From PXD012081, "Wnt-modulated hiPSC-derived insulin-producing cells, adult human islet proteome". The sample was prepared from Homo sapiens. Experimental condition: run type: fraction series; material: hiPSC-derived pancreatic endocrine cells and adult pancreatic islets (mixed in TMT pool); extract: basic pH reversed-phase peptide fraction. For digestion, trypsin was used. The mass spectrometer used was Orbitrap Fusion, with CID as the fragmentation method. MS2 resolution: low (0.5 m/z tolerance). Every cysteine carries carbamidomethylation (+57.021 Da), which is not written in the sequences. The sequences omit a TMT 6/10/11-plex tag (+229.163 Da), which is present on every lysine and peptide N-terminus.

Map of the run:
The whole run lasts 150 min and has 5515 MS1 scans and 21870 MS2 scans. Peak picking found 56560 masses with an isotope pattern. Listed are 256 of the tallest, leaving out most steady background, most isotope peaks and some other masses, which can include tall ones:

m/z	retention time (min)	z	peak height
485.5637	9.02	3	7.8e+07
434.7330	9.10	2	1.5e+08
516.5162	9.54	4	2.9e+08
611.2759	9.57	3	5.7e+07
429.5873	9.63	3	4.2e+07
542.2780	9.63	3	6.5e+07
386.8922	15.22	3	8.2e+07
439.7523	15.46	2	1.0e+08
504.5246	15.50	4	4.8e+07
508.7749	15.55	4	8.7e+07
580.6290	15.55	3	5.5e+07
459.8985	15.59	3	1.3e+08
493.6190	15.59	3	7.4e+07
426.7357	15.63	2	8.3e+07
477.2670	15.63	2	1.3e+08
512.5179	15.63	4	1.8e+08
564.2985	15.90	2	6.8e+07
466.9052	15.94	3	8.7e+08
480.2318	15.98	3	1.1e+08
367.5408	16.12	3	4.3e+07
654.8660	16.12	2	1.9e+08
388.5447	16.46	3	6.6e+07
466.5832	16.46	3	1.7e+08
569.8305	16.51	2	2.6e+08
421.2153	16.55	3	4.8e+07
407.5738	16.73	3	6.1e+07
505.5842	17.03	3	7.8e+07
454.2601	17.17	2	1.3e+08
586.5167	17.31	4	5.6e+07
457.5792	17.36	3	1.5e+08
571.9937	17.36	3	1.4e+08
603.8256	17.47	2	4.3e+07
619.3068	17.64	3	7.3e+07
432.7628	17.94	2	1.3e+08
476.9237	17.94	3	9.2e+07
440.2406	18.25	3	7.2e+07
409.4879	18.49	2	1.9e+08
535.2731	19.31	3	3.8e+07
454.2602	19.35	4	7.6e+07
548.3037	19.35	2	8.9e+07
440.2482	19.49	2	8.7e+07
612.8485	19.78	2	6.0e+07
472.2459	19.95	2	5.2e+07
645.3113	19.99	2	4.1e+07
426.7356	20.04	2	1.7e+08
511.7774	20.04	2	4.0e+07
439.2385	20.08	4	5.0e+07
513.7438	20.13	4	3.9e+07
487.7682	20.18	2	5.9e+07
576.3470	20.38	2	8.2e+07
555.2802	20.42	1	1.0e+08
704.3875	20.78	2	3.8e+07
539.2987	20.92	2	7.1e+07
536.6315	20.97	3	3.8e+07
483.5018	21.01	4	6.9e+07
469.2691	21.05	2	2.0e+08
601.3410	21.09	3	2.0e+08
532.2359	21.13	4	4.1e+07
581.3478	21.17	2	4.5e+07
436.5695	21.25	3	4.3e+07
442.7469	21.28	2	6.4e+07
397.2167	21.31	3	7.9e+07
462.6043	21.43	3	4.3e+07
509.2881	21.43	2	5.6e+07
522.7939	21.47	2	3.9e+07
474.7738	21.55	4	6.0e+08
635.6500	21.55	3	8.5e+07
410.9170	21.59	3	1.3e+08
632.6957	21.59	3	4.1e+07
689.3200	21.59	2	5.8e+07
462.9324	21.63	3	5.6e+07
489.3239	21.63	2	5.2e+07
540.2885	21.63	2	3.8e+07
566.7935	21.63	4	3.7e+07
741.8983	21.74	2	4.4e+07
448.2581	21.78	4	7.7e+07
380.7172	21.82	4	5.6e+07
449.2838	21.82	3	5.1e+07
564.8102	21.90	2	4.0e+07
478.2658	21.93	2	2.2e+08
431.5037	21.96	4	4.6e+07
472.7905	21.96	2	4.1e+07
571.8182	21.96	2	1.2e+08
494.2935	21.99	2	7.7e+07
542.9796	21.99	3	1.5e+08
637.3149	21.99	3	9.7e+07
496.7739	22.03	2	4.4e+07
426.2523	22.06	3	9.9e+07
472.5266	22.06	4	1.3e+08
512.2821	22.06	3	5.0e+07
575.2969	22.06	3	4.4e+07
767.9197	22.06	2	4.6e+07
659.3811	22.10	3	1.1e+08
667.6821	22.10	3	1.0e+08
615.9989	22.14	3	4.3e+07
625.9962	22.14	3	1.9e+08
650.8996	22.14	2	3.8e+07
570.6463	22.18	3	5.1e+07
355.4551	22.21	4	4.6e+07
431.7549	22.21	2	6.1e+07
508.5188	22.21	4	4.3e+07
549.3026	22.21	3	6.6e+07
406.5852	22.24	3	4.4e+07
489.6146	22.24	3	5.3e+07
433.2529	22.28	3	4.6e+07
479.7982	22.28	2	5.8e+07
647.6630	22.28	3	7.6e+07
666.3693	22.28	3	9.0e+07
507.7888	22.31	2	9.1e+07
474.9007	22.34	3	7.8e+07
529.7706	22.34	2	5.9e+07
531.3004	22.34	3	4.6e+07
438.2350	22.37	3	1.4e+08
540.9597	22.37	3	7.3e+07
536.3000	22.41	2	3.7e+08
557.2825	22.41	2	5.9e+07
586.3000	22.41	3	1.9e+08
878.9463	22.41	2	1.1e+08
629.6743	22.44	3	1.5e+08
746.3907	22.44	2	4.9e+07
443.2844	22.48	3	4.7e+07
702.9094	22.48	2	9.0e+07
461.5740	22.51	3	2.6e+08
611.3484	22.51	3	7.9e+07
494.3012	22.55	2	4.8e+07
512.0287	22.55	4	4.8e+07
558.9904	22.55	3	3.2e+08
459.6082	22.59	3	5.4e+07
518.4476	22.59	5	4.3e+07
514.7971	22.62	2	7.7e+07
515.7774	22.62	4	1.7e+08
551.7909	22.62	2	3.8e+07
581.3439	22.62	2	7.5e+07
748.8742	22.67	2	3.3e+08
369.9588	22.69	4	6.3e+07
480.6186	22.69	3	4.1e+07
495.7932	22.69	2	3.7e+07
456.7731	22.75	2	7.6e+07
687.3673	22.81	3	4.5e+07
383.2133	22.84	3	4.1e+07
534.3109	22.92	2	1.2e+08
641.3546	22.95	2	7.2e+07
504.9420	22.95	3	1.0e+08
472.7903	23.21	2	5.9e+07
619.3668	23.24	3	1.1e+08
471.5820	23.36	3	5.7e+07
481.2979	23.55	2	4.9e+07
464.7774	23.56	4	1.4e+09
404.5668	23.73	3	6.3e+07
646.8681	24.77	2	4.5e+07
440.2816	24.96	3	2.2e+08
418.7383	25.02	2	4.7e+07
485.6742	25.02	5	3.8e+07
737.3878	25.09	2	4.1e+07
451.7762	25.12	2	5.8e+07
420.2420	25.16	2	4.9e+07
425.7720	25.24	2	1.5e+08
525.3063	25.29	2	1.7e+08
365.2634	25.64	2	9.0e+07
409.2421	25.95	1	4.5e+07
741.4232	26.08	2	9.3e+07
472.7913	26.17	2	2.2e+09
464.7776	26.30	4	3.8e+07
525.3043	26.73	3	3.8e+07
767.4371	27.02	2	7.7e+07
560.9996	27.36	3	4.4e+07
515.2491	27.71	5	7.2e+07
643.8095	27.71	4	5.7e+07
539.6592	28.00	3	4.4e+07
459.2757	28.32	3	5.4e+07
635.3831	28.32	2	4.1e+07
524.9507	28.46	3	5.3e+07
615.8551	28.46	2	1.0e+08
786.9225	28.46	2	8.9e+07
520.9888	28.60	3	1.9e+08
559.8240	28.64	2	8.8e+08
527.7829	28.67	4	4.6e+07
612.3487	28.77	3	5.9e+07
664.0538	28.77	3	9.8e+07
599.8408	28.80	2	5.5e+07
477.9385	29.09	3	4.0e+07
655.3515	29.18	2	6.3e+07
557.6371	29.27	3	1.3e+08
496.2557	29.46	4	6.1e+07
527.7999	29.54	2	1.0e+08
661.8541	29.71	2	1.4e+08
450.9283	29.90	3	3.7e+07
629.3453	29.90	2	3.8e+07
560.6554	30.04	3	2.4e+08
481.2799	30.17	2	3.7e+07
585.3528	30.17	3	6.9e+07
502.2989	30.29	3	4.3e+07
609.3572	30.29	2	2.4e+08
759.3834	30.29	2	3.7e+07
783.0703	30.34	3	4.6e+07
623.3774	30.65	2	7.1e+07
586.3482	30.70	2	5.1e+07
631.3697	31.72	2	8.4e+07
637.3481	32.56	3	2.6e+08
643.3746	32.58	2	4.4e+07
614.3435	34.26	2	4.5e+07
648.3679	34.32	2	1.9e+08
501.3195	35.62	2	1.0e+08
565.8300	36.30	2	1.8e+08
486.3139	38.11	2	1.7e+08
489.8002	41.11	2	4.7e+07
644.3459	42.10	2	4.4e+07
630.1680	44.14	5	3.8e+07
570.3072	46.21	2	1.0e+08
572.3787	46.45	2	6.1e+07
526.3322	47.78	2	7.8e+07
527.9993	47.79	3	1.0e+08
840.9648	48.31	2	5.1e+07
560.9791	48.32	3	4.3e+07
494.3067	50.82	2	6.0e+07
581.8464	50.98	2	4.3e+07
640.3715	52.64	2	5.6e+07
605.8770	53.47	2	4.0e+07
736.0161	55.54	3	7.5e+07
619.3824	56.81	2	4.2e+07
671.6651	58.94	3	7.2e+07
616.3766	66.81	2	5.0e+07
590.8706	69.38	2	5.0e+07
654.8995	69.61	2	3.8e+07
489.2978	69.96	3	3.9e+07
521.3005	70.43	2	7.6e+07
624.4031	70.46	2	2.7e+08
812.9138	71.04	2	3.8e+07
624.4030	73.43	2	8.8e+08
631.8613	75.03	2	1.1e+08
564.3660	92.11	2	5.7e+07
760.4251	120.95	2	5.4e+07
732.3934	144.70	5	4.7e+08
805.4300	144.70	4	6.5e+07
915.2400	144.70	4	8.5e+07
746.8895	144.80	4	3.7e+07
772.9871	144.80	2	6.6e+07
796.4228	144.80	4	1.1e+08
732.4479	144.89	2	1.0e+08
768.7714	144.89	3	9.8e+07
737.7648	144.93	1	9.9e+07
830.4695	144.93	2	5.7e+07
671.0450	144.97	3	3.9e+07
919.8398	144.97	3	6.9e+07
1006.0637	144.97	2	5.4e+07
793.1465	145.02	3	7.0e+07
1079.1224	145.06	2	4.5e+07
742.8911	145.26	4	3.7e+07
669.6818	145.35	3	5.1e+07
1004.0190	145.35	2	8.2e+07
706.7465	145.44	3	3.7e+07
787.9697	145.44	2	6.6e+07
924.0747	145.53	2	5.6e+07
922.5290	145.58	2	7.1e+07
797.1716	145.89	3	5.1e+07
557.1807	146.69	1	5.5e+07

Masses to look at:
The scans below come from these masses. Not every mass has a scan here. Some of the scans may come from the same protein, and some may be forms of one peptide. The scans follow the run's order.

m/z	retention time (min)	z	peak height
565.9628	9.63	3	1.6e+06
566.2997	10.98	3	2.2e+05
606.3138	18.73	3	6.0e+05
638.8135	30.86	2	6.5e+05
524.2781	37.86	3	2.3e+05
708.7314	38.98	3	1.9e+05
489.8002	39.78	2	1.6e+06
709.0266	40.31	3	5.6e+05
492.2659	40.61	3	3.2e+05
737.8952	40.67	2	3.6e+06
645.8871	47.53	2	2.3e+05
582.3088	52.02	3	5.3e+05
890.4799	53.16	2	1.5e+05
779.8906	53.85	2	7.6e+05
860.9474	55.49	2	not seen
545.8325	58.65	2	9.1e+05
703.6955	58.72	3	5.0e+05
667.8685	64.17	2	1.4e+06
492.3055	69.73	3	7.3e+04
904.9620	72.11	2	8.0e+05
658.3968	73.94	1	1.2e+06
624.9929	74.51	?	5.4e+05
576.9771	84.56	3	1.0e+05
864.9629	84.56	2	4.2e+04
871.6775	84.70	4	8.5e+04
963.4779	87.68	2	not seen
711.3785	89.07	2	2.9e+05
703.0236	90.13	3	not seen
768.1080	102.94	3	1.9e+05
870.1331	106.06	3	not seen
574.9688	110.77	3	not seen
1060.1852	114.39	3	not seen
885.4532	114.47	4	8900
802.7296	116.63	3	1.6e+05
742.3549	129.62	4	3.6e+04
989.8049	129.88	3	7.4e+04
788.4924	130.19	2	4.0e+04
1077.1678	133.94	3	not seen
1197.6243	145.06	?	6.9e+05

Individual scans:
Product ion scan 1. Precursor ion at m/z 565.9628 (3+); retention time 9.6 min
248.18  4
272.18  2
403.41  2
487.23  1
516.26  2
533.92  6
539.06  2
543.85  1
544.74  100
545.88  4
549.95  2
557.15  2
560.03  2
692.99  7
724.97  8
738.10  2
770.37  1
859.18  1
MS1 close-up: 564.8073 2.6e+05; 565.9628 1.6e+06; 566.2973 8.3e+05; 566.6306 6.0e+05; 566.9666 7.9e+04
Peptide: unassigned

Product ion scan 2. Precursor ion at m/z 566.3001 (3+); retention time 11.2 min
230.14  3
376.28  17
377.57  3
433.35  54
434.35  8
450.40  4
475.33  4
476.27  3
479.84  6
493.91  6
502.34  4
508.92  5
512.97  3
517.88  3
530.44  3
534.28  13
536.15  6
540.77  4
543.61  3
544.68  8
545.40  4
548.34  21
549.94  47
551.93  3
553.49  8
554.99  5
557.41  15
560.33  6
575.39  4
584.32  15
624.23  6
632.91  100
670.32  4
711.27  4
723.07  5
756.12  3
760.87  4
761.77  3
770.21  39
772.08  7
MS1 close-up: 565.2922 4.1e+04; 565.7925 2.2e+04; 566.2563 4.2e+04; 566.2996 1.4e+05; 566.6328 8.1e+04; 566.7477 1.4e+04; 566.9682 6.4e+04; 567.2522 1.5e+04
Peptide: unknown

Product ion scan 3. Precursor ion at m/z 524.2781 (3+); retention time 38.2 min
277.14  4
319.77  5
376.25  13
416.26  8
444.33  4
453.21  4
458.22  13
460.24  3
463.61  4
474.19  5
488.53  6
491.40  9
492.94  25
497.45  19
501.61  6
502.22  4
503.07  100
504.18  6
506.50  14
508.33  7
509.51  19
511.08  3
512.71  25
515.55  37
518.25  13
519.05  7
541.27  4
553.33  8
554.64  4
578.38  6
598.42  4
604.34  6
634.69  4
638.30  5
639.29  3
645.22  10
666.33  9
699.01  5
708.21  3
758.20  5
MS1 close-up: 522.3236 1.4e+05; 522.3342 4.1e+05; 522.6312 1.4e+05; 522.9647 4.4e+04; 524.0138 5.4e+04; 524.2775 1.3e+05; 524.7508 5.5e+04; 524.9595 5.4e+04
Peptide: EDGNLM[Oxidation]LHLQR 0.99
Protein: TNFAIP3-interacting protein 1 (TNIP1, Q15025)
Explained peaks:
ion	m/z
y3	416.26
b6²⁺	453.21
b2	474.19
a3	503.07
b7²⁺	509.51
precursor-H2O³⁺	518.25
y4	553.33
b8²⁺	578.38
b4	645.22
y5	666.33
b10²⁺	699.01
b5	758.20

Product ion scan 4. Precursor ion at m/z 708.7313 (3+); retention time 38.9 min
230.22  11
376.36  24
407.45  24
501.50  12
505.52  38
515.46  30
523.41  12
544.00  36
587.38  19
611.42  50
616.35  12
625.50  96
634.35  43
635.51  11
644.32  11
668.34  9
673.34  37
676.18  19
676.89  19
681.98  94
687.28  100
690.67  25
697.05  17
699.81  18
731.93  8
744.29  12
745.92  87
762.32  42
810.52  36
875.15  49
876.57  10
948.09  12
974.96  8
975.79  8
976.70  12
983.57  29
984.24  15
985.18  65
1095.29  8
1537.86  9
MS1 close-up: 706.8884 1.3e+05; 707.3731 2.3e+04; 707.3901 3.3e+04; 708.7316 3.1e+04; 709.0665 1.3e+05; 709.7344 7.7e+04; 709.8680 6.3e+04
Peptide: KPESEGYLQEEK 0.99
Protein: Centrosomal protein of 55 kDa (CEP55, Q53EZ4)
Explained peaks:
ion	m/z
y1	376.36
b3²⁺	407.45
y2	505.52
b5²⁺	515.46
b6²⁺	544.00
b1	587.38
y3-H2O or b7-H2O²⁺	616.35
b7²⁺	625.50
y3	634.35
y3 M+1	635.51
b8²⁺	681.98
y4-H2O	744.29
b9²⁺	745.92
y4	762.32
b10²⁺	810.52
b11²⁺	875.15
y11	1537.86

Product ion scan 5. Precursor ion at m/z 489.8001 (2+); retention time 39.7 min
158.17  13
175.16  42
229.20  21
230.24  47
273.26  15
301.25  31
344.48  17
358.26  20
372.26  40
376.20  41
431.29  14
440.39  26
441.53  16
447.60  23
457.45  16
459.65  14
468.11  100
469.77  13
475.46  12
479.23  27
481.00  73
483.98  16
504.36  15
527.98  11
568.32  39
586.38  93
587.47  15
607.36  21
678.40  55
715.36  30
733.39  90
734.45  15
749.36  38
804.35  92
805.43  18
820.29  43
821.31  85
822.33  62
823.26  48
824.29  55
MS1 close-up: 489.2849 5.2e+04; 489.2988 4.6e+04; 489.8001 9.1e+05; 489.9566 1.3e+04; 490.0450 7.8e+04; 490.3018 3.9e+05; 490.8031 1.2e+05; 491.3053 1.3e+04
Peptide: AALTFAR 0.98
Protein: Cationic amino acid transporter 2 (SLC7A2, P52569)
Explained peaks:
ion	m/z
y1-NH3	158.17
y1	175.16
y2-NH3	229.20
a1	273.26
b1	301.25
b2	372.26
a3	457.45
precursor-H2O²⁺	481.00
b4-H2O	568.32
b4	586.38
b4 M+1	587.47
y5	607.36
y6	678.40
b5	733.39
b5 M+1	734.45
b6	804.35
b6 M+1	805.43

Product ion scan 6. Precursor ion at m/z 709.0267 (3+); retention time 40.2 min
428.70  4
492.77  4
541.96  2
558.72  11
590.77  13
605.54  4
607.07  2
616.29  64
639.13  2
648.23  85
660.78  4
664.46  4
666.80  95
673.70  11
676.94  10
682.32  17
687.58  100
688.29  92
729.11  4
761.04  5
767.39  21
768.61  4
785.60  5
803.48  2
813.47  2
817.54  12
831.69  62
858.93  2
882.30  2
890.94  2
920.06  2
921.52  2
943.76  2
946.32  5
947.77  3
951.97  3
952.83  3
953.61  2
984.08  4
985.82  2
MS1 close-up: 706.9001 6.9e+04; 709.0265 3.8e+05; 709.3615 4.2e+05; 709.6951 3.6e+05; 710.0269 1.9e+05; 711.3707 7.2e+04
Peptide: M[Oxidation]DTNKDDPELM[Oxidation]LGR 0.98
Protein: Serine/threonine-protein kinase mTOR (MTOR, P42345)
Explained peaks:
ion	m/z
b6²⁺	590.77
y5	605.54
b7²⁺	648.23
b8-H2O²⁺	687.58
b9²⁺	761.04
y11²⁺	767.39
y12²⁺ or b10²⁺	817.54
y7	831.69
b12²⁺	947.77

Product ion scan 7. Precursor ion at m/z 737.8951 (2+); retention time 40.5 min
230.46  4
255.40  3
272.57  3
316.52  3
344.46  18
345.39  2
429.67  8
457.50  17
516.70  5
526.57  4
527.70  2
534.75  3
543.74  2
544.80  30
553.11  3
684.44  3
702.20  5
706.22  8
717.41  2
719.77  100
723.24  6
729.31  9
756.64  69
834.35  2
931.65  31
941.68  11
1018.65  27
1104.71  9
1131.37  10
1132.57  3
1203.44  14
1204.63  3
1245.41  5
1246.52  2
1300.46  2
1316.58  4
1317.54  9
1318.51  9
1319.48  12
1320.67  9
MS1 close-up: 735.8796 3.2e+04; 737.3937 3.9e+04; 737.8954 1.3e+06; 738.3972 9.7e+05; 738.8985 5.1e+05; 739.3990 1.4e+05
Peptide: NLSPDGQYVPR 0.99
Protein: Anterior gradient protein 3 (AGR3, Q8TD06)
Explained peaks:
ion	m/z
y2-NH3	255.40
a1	316.52
b1	344.46
a2	429.67
b2	457.50
b3-H2O	526.57
b3-H2O M+1	527.70
y6	719.77
precursor-H2O²⁺	729.31
b5	756.64
y8	931.65
b7	941.68
y9	1018.65
b8	1104.71

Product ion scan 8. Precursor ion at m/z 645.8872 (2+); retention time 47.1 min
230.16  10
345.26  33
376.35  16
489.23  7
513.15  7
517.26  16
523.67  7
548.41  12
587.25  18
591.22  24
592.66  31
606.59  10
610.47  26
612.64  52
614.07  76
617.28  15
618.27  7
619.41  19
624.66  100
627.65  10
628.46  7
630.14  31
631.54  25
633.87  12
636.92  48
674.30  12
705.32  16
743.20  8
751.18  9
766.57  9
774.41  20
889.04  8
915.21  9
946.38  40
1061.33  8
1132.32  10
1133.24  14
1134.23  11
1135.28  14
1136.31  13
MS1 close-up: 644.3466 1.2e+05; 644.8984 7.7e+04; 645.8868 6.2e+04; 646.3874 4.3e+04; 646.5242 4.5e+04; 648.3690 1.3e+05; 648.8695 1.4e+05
Peptide: DGDLIATK 0.40
Protein: Calumenin (CALU, O43852), if the peptide is right
Explained peaks:
ion	m/z
b1	345.26
y1	376.35
a3	489.23
b3	517.26
y3	548.41
b4	630.14
precursor-H2O²⁺	636.92
b5	743.20
y5	774.41
y7	946.38

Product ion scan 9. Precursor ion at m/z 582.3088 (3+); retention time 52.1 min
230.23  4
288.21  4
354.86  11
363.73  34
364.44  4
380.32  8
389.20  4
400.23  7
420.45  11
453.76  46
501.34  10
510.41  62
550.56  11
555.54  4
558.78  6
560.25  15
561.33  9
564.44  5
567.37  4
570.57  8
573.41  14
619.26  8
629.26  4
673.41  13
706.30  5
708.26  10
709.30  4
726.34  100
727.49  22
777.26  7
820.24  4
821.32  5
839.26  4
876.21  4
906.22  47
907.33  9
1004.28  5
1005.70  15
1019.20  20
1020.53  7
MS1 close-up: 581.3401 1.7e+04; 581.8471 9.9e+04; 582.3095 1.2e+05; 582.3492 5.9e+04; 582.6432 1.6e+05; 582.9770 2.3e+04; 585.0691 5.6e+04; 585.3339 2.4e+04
Peptide: M[Oxidation]EISAELPQTPQR 0.99
Protein: E3 ubiquitin-protein ligase UBR1 (UBR1, Q8IWV7)
Explained peaks:
ion	m/z
y6-H2O²⁺	354.86
y6²⁺	363.73
y3	400.23
y7²⁺	420.45
b6²⁺	453.76
y4 or b7-H2O²⁺	501.34
b7²⁺	510.41
b8²⁺	558.78
b3	619.26
y5	629.26
b10²⁺	673.41
b4	706.30
y6-H2O	708.26
y6-H2O M+1	709.30
y6	726.34
y6 M+1	727.49
b5	777.26
y7	839.26
b6	906.22
b6 M+1	907.33

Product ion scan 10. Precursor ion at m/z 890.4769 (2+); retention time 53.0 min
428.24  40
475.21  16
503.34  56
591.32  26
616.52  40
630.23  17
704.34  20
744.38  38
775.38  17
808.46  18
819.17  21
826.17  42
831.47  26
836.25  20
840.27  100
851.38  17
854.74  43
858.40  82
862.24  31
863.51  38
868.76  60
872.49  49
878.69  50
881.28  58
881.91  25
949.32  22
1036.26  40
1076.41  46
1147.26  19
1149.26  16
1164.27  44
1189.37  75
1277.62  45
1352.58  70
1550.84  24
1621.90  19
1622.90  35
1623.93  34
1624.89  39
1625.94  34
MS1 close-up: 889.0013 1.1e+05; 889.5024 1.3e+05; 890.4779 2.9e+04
Peptide: GSEIQSSSALYPVGR 0.99
Protein: Histone-lysine N-methyltransferase 2A (KMT2A, Q03164)
Explained peaks:
ion	m/z
y4	428.24
a3	475.21
b3	503.34
y5	591.32
y12-H2O²⁺	630.23
y6	704.34
b5	744.38
y7	775.38
b6	831.47
y8	862.24
precursor-H2O²⁺	881.28
y9	949.32
y10	1036.26
b9	1076.41
y11	1164.27
b10	1189.37
y12	1277.62
b11	1352.58

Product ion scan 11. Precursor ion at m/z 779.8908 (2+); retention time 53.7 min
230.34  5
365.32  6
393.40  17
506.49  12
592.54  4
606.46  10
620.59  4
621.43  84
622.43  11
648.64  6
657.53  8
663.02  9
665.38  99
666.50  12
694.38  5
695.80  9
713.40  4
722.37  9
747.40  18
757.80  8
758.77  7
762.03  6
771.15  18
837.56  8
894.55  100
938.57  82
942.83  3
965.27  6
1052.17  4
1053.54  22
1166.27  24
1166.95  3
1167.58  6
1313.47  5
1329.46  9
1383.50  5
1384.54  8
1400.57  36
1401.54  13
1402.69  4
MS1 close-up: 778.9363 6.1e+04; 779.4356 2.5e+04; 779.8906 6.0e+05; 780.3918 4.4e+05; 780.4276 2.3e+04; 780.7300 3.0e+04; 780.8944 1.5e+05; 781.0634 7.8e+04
Peptide: YLDTGDASNFAR 0.99
Protein: Pancreatic triacylglycerol lipase (PNLIP, P16233)
Explained peaks:
ion	m/z
a1	365.32
y3 or b1	393.40
b2	506.49
b3	621.43
b3 M+1	622.43
y6	665.38
y6 M+1	666.50
a4	694.38
b4	722.37
precursor-H2O²⁺	771.15
y8	837.56
b6	894.55
y9	938.57
y10	1053.54
b10	1313.47
b11	1384.54

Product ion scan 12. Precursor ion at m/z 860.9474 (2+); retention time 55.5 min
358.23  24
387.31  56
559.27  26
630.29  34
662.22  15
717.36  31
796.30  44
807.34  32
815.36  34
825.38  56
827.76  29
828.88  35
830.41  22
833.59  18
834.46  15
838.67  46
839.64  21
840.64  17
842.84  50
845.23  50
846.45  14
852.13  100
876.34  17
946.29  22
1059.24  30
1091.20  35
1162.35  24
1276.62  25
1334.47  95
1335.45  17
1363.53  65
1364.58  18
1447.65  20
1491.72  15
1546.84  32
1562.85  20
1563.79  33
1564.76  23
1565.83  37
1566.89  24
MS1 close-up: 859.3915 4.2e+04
Peptide: QSNASQTLCDIVR 0.99
Protein: Isoform 2 of Serine/threonine-protein phosphatase 6 regulatory subunit 2 (PPP6R2, O75170-2) (or a close relative)
Explained peaks:
ion	m/z
b1	358.23
y3	387.31
b3	559.27
b4	630.29
y5	662.22
b5	717.36
b6	845.23
precursor-H2O²⁺	852.13
y7	876.34
b7	946.29
y9	1091.20
y10	1162.35
y11	1276.62
b10	1334.47
b10 M+1	1335.45
y12	1363.53
y12 M+1	1364.58
b11	1447.65
b12	1546.84

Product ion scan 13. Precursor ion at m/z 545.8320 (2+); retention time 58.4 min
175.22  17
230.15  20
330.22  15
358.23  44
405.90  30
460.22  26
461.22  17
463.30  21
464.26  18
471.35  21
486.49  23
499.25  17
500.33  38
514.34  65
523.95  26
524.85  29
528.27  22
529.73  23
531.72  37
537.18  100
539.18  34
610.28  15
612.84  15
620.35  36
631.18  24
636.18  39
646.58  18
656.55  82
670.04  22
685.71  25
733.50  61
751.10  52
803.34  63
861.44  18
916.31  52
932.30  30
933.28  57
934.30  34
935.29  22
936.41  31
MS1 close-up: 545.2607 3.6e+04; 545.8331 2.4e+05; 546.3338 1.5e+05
Peptide: QIGQFLR 0.99
Protein: Cationic amino acid transporter 2 (SLC7A2, P52569)
Explained peaks:
ion	m/z
y1	175.22
a1	330.22
b1	358.23
b2	471.35
a3	500.33
b3	528.27
precursor-H2O²⁺	537.18
y5	620.35
b4	656.55
y6	733.50
b5	803.34

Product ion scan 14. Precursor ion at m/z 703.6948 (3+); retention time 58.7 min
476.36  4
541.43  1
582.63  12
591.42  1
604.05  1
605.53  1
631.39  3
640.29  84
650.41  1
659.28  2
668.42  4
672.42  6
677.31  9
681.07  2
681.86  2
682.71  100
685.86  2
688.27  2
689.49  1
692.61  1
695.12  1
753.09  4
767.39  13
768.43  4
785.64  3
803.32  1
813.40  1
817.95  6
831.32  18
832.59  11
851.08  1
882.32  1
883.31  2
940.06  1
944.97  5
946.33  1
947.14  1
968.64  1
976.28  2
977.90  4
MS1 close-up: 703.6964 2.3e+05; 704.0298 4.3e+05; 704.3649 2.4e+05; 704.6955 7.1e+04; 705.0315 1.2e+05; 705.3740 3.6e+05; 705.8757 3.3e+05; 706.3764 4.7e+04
Against scan 6, this peptide measures about 16.00 Da lighter. Recurring here: scan 6's y7 and y11²⁺. Moved by the same mass, divided by the ion's charge: scan 6's b6²⁺ to 582.63, b7²⁺ to 640.29, b9²⁺ to 753.09.
Peptide: MDTNKDDPELM[Oxidation]LGR 0.98
Protein: Serine/threonine-protein kinase mTOR (MTOR, P42345)
Explained peaks:
ion	m/z
b2	476.36
b6²⁺	582.63
b7²⁺	640.29
b8²⁺	688.27
b9²⁺	753.09
y11²⁺	767.39
y7	831.32

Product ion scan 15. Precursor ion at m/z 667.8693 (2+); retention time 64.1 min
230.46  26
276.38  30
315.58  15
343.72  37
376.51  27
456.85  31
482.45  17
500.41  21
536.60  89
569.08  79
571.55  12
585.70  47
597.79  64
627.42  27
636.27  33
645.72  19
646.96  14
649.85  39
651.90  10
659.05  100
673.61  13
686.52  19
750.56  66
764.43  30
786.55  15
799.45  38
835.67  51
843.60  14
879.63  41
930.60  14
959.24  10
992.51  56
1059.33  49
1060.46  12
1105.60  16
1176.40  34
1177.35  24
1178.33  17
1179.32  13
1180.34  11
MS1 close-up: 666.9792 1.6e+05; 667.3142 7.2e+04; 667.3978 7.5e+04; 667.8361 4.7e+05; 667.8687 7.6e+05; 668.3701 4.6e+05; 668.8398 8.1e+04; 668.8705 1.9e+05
Peptide: LLGCLGSETR 0.99
Protein: Antigen peptide transporter 1 (TAP1, Q03518)
Explained peaks:
ion	m/z
y2	276.38
a1	315.58
a4	645.72
precursor-H2O²⁺	659.05
b4	673.61
b5	786.55
b6	843.60
y8	879.63
b7	930.60
y9	992.51

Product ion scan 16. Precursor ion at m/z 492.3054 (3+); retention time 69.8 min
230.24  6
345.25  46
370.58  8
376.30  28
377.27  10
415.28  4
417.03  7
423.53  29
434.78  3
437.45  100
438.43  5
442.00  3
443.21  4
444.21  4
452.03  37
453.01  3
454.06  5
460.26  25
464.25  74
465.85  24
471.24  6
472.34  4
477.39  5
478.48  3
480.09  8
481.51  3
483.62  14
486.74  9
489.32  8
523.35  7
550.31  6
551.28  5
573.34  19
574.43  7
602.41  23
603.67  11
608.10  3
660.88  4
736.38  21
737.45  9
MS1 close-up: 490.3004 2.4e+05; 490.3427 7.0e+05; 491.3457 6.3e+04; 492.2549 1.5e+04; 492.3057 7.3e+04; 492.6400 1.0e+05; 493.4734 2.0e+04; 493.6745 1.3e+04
Peptide: ITEYHLLK 0.99
Protein: Probable RNA-binding protein 18 (RBM18, Q96H35)
Explained peaks:
ion	m/z
y4²⁺	370.58
y1	376.30
b5²⁺	437.45
b2	444.21
y5²⁺	452.03
y2	489.32
b7²⁺	550.31
b3	573.34
b3 M+1	574.43
y3	602.41
b4	736.38
b4 M+1	737.45

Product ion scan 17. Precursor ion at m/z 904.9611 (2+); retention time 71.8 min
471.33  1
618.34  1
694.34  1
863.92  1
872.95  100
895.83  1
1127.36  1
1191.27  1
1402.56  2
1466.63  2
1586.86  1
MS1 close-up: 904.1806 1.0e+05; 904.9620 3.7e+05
Peptide: unidentified

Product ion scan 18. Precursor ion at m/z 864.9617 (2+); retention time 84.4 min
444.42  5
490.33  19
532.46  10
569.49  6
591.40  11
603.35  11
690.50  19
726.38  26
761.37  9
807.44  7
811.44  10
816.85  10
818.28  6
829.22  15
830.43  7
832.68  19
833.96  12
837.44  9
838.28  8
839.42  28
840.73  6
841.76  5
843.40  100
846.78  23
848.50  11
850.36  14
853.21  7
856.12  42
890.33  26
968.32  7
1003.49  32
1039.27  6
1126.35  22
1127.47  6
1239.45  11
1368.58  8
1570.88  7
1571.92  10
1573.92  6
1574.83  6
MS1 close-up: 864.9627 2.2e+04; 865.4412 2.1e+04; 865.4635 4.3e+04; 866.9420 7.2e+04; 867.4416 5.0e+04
Compared with scan 9, the neutral mass is about 16.00 Da lighter. Shared peaks include scan 9's y6 and y7. Moved by the same mass: scan 9's b3 to 603.35, b4 to 690.50, b5 to 761.37, b6 to 890.33.
Peptide: MEISAELPQTPQR 0.99
Protein: E3 ubiquitin-protein ligase UBR1 (UBR1, Q8IWV7)
Explained peaks:
ion	m/z
b2	490.33
b3	603.35
b4	690.50
y6	726.38
b5	761.37
y7	839.42
precursor-H2O²⁺	856.12
b6	890.33
y8	968.32
b7	1003.49
y9	1039.27
y10	1126.35
y10 M+1	1127.47
y11	1239.45
y12	1368.58

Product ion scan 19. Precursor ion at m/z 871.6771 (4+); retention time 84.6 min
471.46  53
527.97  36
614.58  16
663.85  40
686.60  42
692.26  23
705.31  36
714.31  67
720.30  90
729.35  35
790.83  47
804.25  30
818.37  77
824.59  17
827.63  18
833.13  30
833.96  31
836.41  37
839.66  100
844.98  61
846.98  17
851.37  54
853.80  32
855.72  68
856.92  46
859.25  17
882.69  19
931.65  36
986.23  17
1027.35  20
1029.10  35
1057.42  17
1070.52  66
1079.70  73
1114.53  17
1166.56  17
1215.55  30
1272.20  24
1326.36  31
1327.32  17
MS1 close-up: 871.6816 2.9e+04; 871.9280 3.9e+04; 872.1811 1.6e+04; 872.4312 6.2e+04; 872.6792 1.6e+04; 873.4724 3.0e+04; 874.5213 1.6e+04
Peptide: SQEMVHLVNKESSETPDQFM[Oxidation]TADETR 0.99
Protein: CD44 antigen (CD44, P16070)
Explained peaks:
ion	m/z
b6²⁺	471.46
b7²⁺	527.97
y11²⁺	663.85
b14³⁺	686.60
y6	692.26
b4	705.31
b15³⁺	720.30
b17³⁺	790.83
b5	804.25
b19³⁺	882.69
b20³⁺	931.65
y8	986.23
b23³⁺	1027.35
b14²⁺	1029.10
b15-H2O²⁺ or b24³⁺	1070.52
b15²⁺	1079.70
y9	1114.53
y19²⁺	1215.55
y20²⁺	1272.20
y11	1326.36
y11 M+1	1327.32

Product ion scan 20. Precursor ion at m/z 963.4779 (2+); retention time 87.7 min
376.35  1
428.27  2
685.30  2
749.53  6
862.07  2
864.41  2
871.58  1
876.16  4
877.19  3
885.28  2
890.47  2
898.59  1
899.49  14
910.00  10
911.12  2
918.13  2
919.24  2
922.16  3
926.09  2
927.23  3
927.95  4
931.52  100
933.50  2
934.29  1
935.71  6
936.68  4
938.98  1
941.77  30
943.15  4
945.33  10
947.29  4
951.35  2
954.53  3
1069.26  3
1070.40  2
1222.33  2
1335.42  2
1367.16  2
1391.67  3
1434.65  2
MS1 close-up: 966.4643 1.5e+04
Peptide: M[Oxidation]DVLGTVGSCGAPNFR 0.60
Protein: Paladin (PALD1, Q9ULE6), if the peptide is right
Explained peaks:
ion	m/z
b6	862.07
b7-H2O	943.15
y9-H2O	947.29
precursor-H2O²⁺	954.53
y13	1335.42
y14	1434.65

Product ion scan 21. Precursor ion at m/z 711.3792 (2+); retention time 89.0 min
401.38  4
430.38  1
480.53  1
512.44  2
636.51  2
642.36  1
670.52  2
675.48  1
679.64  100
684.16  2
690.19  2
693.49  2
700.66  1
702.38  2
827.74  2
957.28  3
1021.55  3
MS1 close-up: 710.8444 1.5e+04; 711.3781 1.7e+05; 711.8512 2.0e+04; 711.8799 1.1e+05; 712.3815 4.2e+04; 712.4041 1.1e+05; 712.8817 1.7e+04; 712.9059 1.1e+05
Peptide: AEM[Oxidation]ELSDLIR 0.60
Protein: Polycystin-2 (PKD2, Q13563), if the peptide is right
Explained peaks:
ion	m/z
y3	401.38
precursor-H2O²⁺	702.38
b7	1021.55

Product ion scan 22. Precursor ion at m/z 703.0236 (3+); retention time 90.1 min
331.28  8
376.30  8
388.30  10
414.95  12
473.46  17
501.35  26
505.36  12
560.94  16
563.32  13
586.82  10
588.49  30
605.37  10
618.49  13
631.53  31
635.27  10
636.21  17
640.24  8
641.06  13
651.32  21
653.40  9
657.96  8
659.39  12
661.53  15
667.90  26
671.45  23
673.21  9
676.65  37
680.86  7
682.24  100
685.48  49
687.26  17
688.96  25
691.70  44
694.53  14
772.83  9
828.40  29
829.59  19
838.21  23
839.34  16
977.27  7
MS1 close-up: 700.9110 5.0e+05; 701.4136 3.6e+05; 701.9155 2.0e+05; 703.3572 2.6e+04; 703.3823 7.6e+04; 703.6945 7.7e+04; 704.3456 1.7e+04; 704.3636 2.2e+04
Peptide: SFVQFPNASEAHLAM[Oxidation]GR 0.90
Protein: Double-stranded RNA-specific editase 1 (ADARB1, P78563)
Explained peaks:
ion	m/z
b8²⁺	560.94
y5 or b3	563.32
y11²⁺	586.82
y12²⁺	635.27
y6-H2O	682.24
b4	691.70
y14²⁺ or b12²⁺	772.83

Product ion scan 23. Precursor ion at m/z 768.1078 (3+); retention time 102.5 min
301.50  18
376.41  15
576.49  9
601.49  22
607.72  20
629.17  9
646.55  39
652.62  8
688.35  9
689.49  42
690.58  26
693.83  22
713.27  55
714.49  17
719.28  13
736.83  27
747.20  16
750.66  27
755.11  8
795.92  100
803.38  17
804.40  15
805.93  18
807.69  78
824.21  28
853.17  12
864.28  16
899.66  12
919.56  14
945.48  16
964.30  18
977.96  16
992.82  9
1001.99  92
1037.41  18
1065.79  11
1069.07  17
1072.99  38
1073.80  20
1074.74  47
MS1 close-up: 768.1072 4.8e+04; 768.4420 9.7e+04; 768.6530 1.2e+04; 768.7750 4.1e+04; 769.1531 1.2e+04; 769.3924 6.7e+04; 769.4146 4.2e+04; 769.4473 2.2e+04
Peptide: APSIDGKEELDLAEK 0.99
Protein: Bromodomain-containing protein 8 (BRD8, Q9H0E9)
Explained peaks:
ion	m/z
y1	376.41
y3	576.49
b8²⁺	629.17
y4	689.49
b9²⁺	693.83
b5	713.27
y10²⁺	795.92
b11²⁺	807.69
y11²⁺	853.17
b12²⁺	864.28
b13²⁺ or y6-H2O	899.66
b14²⁺	964.30
y14²⁺	1001.99

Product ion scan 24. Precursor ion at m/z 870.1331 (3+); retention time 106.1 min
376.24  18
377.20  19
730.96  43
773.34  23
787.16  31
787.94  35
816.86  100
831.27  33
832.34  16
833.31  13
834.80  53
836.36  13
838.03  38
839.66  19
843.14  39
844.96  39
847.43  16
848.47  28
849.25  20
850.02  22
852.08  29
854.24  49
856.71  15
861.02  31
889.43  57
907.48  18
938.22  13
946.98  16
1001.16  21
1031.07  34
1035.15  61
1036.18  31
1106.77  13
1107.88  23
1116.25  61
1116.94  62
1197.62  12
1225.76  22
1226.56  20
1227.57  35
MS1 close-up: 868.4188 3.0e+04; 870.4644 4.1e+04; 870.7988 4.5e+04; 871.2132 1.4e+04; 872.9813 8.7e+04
Peptide: FPIEDASNKLPCNCGAK 0.99
Protein: Histone-lysine N-methyltransferase 2A (KMT2A, Q03164) (or a close relative)
Explained peaks:
ion	m/z
y1	376.24
b1	377.20
b9²⁺	730.96
b10²⁺	787.94
b5	831.27
b5 M+1	832.34
b11²⁺	836.36
y11²⁺	854.24
y12²⁺	889.43
b12-NH3²⁺ or b12-H2O²⁺	907.48
y13-H2O²⁺ or y6	938.22
y13²⁺	946.98
y16²⁺ or b16²⁺	1116.94

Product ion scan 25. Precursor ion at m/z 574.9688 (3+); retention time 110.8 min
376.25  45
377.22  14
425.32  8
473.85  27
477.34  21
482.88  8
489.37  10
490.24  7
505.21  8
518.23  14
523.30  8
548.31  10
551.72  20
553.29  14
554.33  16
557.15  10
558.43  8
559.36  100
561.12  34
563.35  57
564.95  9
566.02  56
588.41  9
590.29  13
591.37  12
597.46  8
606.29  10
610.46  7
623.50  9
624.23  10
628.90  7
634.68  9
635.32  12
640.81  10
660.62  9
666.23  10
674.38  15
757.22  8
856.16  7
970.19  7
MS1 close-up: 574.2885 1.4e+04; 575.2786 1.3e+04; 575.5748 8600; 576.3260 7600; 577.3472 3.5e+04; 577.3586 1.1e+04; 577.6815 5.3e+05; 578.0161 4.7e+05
Peptide: GYCFVNFETK 0.99
Protein: Probable RNA-binding protein 18 (RBM18, Q96H35)
Explained peaks:
ion	m/z
y1	376.25
y1 M+1	377.22
y5-H2O²⁺	425.32
y2	477.34
y7-H2O²⁺	548.31
y7²⁺	557.15
b7²⁺	559.36
y3-H2O	588.41
y3	606.29
b3	610.46
b8²⁺	624.23
b9²⁺	674.38
b4	757.22

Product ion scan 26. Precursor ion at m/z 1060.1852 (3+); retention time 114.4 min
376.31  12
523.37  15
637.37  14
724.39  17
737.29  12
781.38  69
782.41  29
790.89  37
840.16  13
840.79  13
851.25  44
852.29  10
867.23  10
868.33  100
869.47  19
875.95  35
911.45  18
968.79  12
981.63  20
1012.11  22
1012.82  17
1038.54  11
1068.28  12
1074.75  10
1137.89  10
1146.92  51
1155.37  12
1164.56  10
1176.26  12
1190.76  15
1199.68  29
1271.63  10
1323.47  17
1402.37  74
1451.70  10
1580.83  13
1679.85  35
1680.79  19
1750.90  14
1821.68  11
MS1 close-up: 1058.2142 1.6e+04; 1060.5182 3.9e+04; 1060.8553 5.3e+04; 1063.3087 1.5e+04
Peptide: YTNENPNNFQEVAADSSSISGSNFK 0.99
Protein: Pancreatic triacylglycerol lipase (PNLIP, P16233)
Explained peaks:
ion	m/z
y1	376.31
y2	523.37
y3	637.37
y4	724.39
b4	737.29
y5	781.38
y5 M+1	782.41
b11²⁺ or y14-H2O²⁺	790.89
b12²⁺	840.16
b5	851.25
b5 M+1	852.29
b13-H2O²⁺	867.23
y6	868.33
y6 M+1	869.47
b13²⁺	875.95
b14²⁺	911.45
b15²⁺	968.79
y7	981.63
b16²⁺	1012.82
b19-H2O²⁺	1146.92
y9 or y20-H2O²⁺	1155.37
y20²⁺	1164.56
b20-H2O²⁺	1190.76
b20²⁺	1199.68
b22²⁺	1271.63
b9	1323.47
b24²⁺	1402.37
b10	1451.70
b11	1580.83
b12	1679.85
b12 M+1	1680.79
b13	1750.90
b14	1821.68

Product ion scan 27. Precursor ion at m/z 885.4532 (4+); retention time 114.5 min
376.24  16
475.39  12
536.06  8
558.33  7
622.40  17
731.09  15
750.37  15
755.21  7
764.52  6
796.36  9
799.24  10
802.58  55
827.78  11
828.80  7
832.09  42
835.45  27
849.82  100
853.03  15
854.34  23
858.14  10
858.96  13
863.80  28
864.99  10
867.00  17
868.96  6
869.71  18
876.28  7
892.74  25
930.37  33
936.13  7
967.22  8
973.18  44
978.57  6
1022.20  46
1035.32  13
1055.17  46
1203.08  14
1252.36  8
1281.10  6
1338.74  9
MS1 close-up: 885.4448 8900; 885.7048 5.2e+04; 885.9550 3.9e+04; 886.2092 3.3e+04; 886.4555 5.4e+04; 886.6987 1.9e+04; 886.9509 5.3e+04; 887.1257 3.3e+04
Peptide: GTLKPDSTHSN[Deamidated]EFDSDVDVGDLQM[Oxidation]VK 0.75
Protein: Pancreatic triacylglycerol lipase (PNLIP, P16233), if the peptide is right
Explained peaks:
ion	m/z
y1	376.24
y2	475.39
b6²⁺	536.06
y3	622.40
b16³⁺	731.09
y4	750.37
b18³⁺	802.58
b19³⁺	835.45
b12²⁺ or y5	863.80
b22³⁺	930.37
b23³⁺	973.18
y6	978.57
b24³⁺	1022.20
y7	1035.32
b25³⁺	1055.17
b18²⁺	1203.08
b20²⁺	1281.10
b21²⁺	1338.74

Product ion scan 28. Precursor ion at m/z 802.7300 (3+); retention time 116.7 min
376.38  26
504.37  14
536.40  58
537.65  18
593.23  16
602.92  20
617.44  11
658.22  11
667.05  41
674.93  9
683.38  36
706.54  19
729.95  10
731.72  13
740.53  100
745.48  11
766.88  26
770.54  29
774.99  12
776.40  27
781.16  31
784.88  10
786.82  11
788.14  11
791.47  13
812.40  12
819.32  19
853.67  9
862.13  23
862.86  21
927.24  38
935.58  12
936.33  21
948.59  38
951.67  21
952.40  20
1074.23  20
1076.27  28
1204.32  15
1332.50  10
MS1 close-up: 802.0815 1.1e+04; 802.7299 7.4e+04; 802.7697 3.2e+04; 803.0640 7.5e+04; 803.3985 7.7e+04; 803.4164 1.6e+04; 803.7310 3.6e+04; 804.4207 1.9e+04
Peptide: VM[Oxidation]TELEQQQFDEFCK 0.99
Protein: Small vasohibin-binding protein (SVBP, Q8N300)
Explained peaks:
ion	m/z
y1	376.38
y2	536.40
y6²⁺	537.65
b8²⁺	602.92
b9²⁺	667.05
y3	683.38
y9²⁺	729.95
b10²⁺	740.53
a5	791.47
y4	812.40
b5	819.32
b12²⁺	862.86
y5	927.24
b13²⁺	936.33
b6	948.59
y6	1074.23
b9	1332.50

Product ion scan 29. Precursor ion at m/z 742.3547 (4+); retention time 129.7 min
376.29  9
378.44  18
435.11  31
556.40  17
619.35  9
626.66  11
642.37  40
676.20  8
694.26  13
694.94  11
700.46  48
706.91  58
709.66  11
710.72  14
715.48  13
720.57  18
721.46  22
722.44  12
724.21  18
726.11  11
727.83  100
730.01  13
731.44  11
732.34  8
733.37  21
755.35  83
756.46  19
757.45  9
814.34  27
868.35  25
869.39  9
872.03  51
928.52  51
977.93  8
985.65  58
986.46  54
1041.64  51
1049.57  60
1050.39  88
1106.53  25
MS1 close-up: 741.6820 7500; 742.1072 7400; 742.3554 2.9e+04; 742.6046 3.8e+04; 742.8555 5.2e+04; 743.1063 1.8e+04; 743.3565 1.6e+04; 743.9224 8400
Peptide: GAVAGGLIQDLDNCSVM[Oxidation]AVDCEDRR 0.90
Protein: DCC-interacting protein 13-beta (APPL2, Q8NEU8)
Explained peaks:
ion	m/z
b10²⁺	556.40
y15³⁺	619.35
b6	642.37
y17³⁺	700.46
b13²⁺	727.83
b7	755.35
b7 M+1	756.46
y13²⁺	814.34
b8	868.35
b8 M+1	869.39
y14²⁺	872.03
y15²⁺	928.52
y16²⁺	985.65
y17²⁺ or b19-H2O²⁺	1050.39
y18²⁺	1106.53

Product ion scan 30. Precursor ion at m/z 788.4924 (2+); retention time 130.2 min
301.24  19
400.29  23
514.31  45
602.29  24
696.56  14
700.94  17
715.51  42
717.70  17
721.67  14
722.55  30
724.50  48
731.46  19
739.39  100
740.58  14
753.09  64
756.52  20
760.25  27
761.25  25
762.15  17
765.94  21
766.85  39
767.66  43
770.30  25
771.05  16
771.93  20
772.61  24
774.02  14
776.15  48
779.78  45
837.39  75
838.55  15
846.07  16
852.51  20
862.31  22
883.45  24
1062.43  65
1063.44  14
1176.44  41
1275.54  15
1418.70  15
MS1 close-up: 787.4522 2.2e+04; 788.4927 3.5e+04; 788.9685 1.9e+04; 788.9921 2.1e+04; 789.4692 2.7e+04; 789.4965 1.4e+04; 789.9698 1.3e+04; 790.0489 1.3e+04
Peptide: AVNPIIPPTGLVR 0.90
Protein: DNA-directed RNA polymerase III subunit RPC6 (POLR3F, Q9H1D9)
Explained peaks:
ion	m/z
b1	301.24
b2	400.29
b3	514.31
a5	696.56
b5	724.50
y7	739.39
y7 M+1	740.58
precursor-H2O²⁺	779.78
b6	837.39
b6 M+1	838.55
y8	852.51
y10	1062.43
y10 M+1	1063.44
y11	1176.44
y12	1275.54

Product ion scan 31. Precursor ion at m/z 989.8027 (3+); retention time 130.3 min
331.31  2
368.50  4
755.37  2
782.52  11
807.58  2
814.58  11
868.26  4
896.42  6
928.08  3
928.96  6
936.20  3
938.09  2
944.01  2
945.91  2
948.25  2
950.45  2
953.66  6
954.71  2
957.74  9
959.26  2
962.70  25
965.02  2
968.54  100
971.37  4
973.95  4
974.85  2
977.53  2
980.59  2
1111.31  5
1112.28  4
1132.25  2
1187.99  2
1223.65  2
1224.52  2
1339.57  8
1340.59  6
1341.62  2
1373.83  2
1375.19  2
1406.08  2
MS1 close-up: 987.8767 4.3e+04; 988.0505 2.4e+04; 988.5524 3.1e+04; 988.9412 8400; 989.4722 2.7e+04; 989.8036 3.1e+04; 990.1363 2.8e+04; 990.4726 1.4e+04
Peptide: GAVAGGLIQDLDNCSVM[Oxidation]AVDCEDRR at M+1 0.85
Protein: DCC-interacting protein 13-beta (APPL2, Q8NEU8)
Explained peaks:
ion	m/z
y2	331.31
b7	755.37
y13²⁺	814.58
b8	868.26
a9	968.54
b17²⁺	973.95
b10	1111.31
b10 M+1	1112.28
b12	1339.57

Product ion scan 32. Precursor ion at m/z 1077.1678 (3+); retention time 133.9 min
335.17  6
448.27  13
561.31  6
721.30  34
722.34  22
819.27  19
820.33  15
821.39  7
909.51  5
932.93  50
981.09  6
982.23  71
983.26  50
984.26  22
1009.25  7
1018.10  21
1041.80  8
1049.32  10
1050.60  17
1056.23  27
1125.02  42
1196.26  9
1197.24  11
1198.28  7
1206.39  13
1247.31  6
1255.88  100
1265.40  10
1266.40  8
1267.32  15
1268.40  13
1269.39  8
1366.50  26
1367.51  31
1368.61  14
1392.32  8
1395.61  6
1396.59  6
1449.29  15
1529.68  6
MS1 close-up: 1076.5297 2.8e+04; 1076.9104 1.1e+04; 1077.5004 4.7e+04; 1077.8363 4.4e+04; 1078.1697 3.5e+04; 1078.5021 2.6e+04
Peptide: NM[Oxidation]NTLYPDATPEELQAM[Oxidation]DNVCIICR 0.99
Protein: E3 ubiquitin-protein ligase synoviolin (SYVN1, Q86TM6)
Explained peaks:
ion	m/z
y2	335.17
y3	448.27
y4	561.31
y5	721.30
b5 or y13²⁺	819.27
b6 or b15²⁺	982.23
y8	1049.32
y9	1196.26
y20²⁺	1206.39
b9-H2O	1247.31
b9	1265.40
b9 M+1	1266.40
y10	1267.32
y10 M+1	1268.40
b10	1366.50
y11	1395.61
y11 M+1	1396.59

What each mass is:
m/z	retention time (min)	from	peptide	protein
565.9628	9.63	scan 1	unknown	-
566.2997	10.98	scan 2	unknown	-
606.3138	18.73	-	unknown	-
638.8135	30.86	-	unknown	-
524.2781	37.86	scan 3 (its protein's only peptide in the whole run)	EDGNLM[Oxidation]LHLQR	TNIP1 (rests on one peptide)
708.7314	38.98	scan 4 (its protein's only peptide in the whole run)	KPESEGYLQEEK	CEP55 (rests on one peptide)
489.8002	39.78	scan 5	AALTFAR	SLC7A2
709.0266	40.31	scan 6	M[Oxidation]DTNKDDPELM[Oxidation]LGR	MTOR
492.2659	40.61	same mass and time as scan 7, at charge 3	NLSPDGQYVPR	AGR3
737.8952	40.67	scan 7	NLSPDGQYVPR	AGR3
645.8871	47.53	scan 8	DGDLIATK (only a guess)	CALU, if the peptide is right
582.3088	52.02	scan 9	M[Oxidation]EISAELPQTPQR	UBR1
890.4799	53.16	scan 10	GSEIQSSSALYPVGR	KMT2A
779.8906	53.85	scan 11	YLDTGDASNFAR	PNLIP
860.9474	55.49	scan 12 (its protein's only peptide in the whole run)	QSNASQTLCDIVR	PPP6R2 (or a close relative) (rests on one peptide)
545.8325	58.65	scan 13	QIGQFLR	SLC7A2
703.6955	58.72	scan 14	MDTNKDDPELM[Oxidation]LGR	MTOR
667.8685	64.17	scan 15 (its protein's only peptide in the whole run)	LLGCLGSETR	TAP1 (rests on one peptide)
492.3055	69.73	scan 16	ITEYHLLK	RBM18
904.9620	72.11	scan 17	unknown	-
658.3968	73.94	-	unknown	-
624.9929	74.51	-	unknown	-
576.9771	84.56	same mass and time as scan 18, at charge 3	MEISAELPQTPQR	UBR1
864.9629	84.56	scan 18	MEISAELPQTPQR	UBR1
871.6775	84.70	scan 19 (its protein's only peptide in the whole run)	SQEMVHLVNKESSETPDQFM[Oxidation]TADETR	CD44 (rests on one peptide)
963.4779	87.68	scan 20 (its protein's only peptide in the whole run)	M[Oxidation]DVLGTVGSCGAPNFR (uncertain)	PALD1, if the peptide is right (rests on one peptide)
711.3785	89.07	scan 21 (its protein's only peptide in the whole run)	AEM[Oxidation]ELSDLIR (uncertain)	PKD2, if the peptide is right (rests on one peptide)
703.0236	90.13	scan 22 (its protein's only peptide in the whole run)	SFVQFPNASEAHLAM[Oxidation]GR	ADARB1 (rests on one peptide)
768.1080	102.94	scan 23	APSIDGKEELDLAEK	BRD8
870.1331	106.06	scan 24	FPIEDASNKLPCNCGAK	KMT2A (or a close relative)
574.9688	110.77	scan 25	GYCFVNFETK	RBM18
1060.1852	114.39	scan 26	YTNENPNNFQEVAADSSSISGSNFK	PNLIP
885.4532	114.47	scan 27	GTLKPDSTHSN[Deamidated]EFDSDVDVGDLQM[Oxidation]VK (uncertain)	PNLIP, if the peptide is right
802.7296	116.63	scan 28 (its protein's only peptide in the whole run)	VM[Oxidation]TELEQQQFDEFCK	SVBP (rests on one peptide)
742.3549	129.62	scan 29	GAVAGGLIQDLDNCSVM[Oxidation]AVDCEDRR	APPL2
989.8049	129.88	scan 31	GAVAGGLIQDLDNCSVM[Oxidation]AVDCEDRR at M+1	APPL2
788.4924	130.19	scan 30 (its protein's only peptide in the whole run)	AVNPIIPPTGLVR	POLR3F (rests on one peptide)
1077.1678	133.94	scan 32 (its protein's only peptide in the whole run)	NM[Oxidation]NTLYPDATPEELQAM[Oxidation]DNVCIICR	SYVN1 (rests on one peptide)
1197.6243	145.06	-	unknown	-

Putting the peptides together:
- Scans 5 and 13: 2 peptides of Cationic amino acid transporter 2 (SLC7A2, P52569). These scans cover residues 6-12 and 145-151 of its 658 residues.
- Scans 10 and 24: 2 peptides of Histone-lysine N-methyltransferase 2A (KMT2A, Q03164). These scans cover residues 896-910 and 3946-3962 of its 3969 residues. 1 of the peptides could also come from a close relative.
- Scans 11 and 26: 2 peptides of Pancreatic triacylglycerol lipase (PNLIP, P16233). These scans cover residues 58-82 and 343-354 of its 465 residues. Scan 27 may belong here too.
- Scans 16 and 25: 2 peptides of Probable RNA-binding protein 18 (RBM18, Q96H35). These scans cover residues 36-43 and 70-79 of its 190 residues.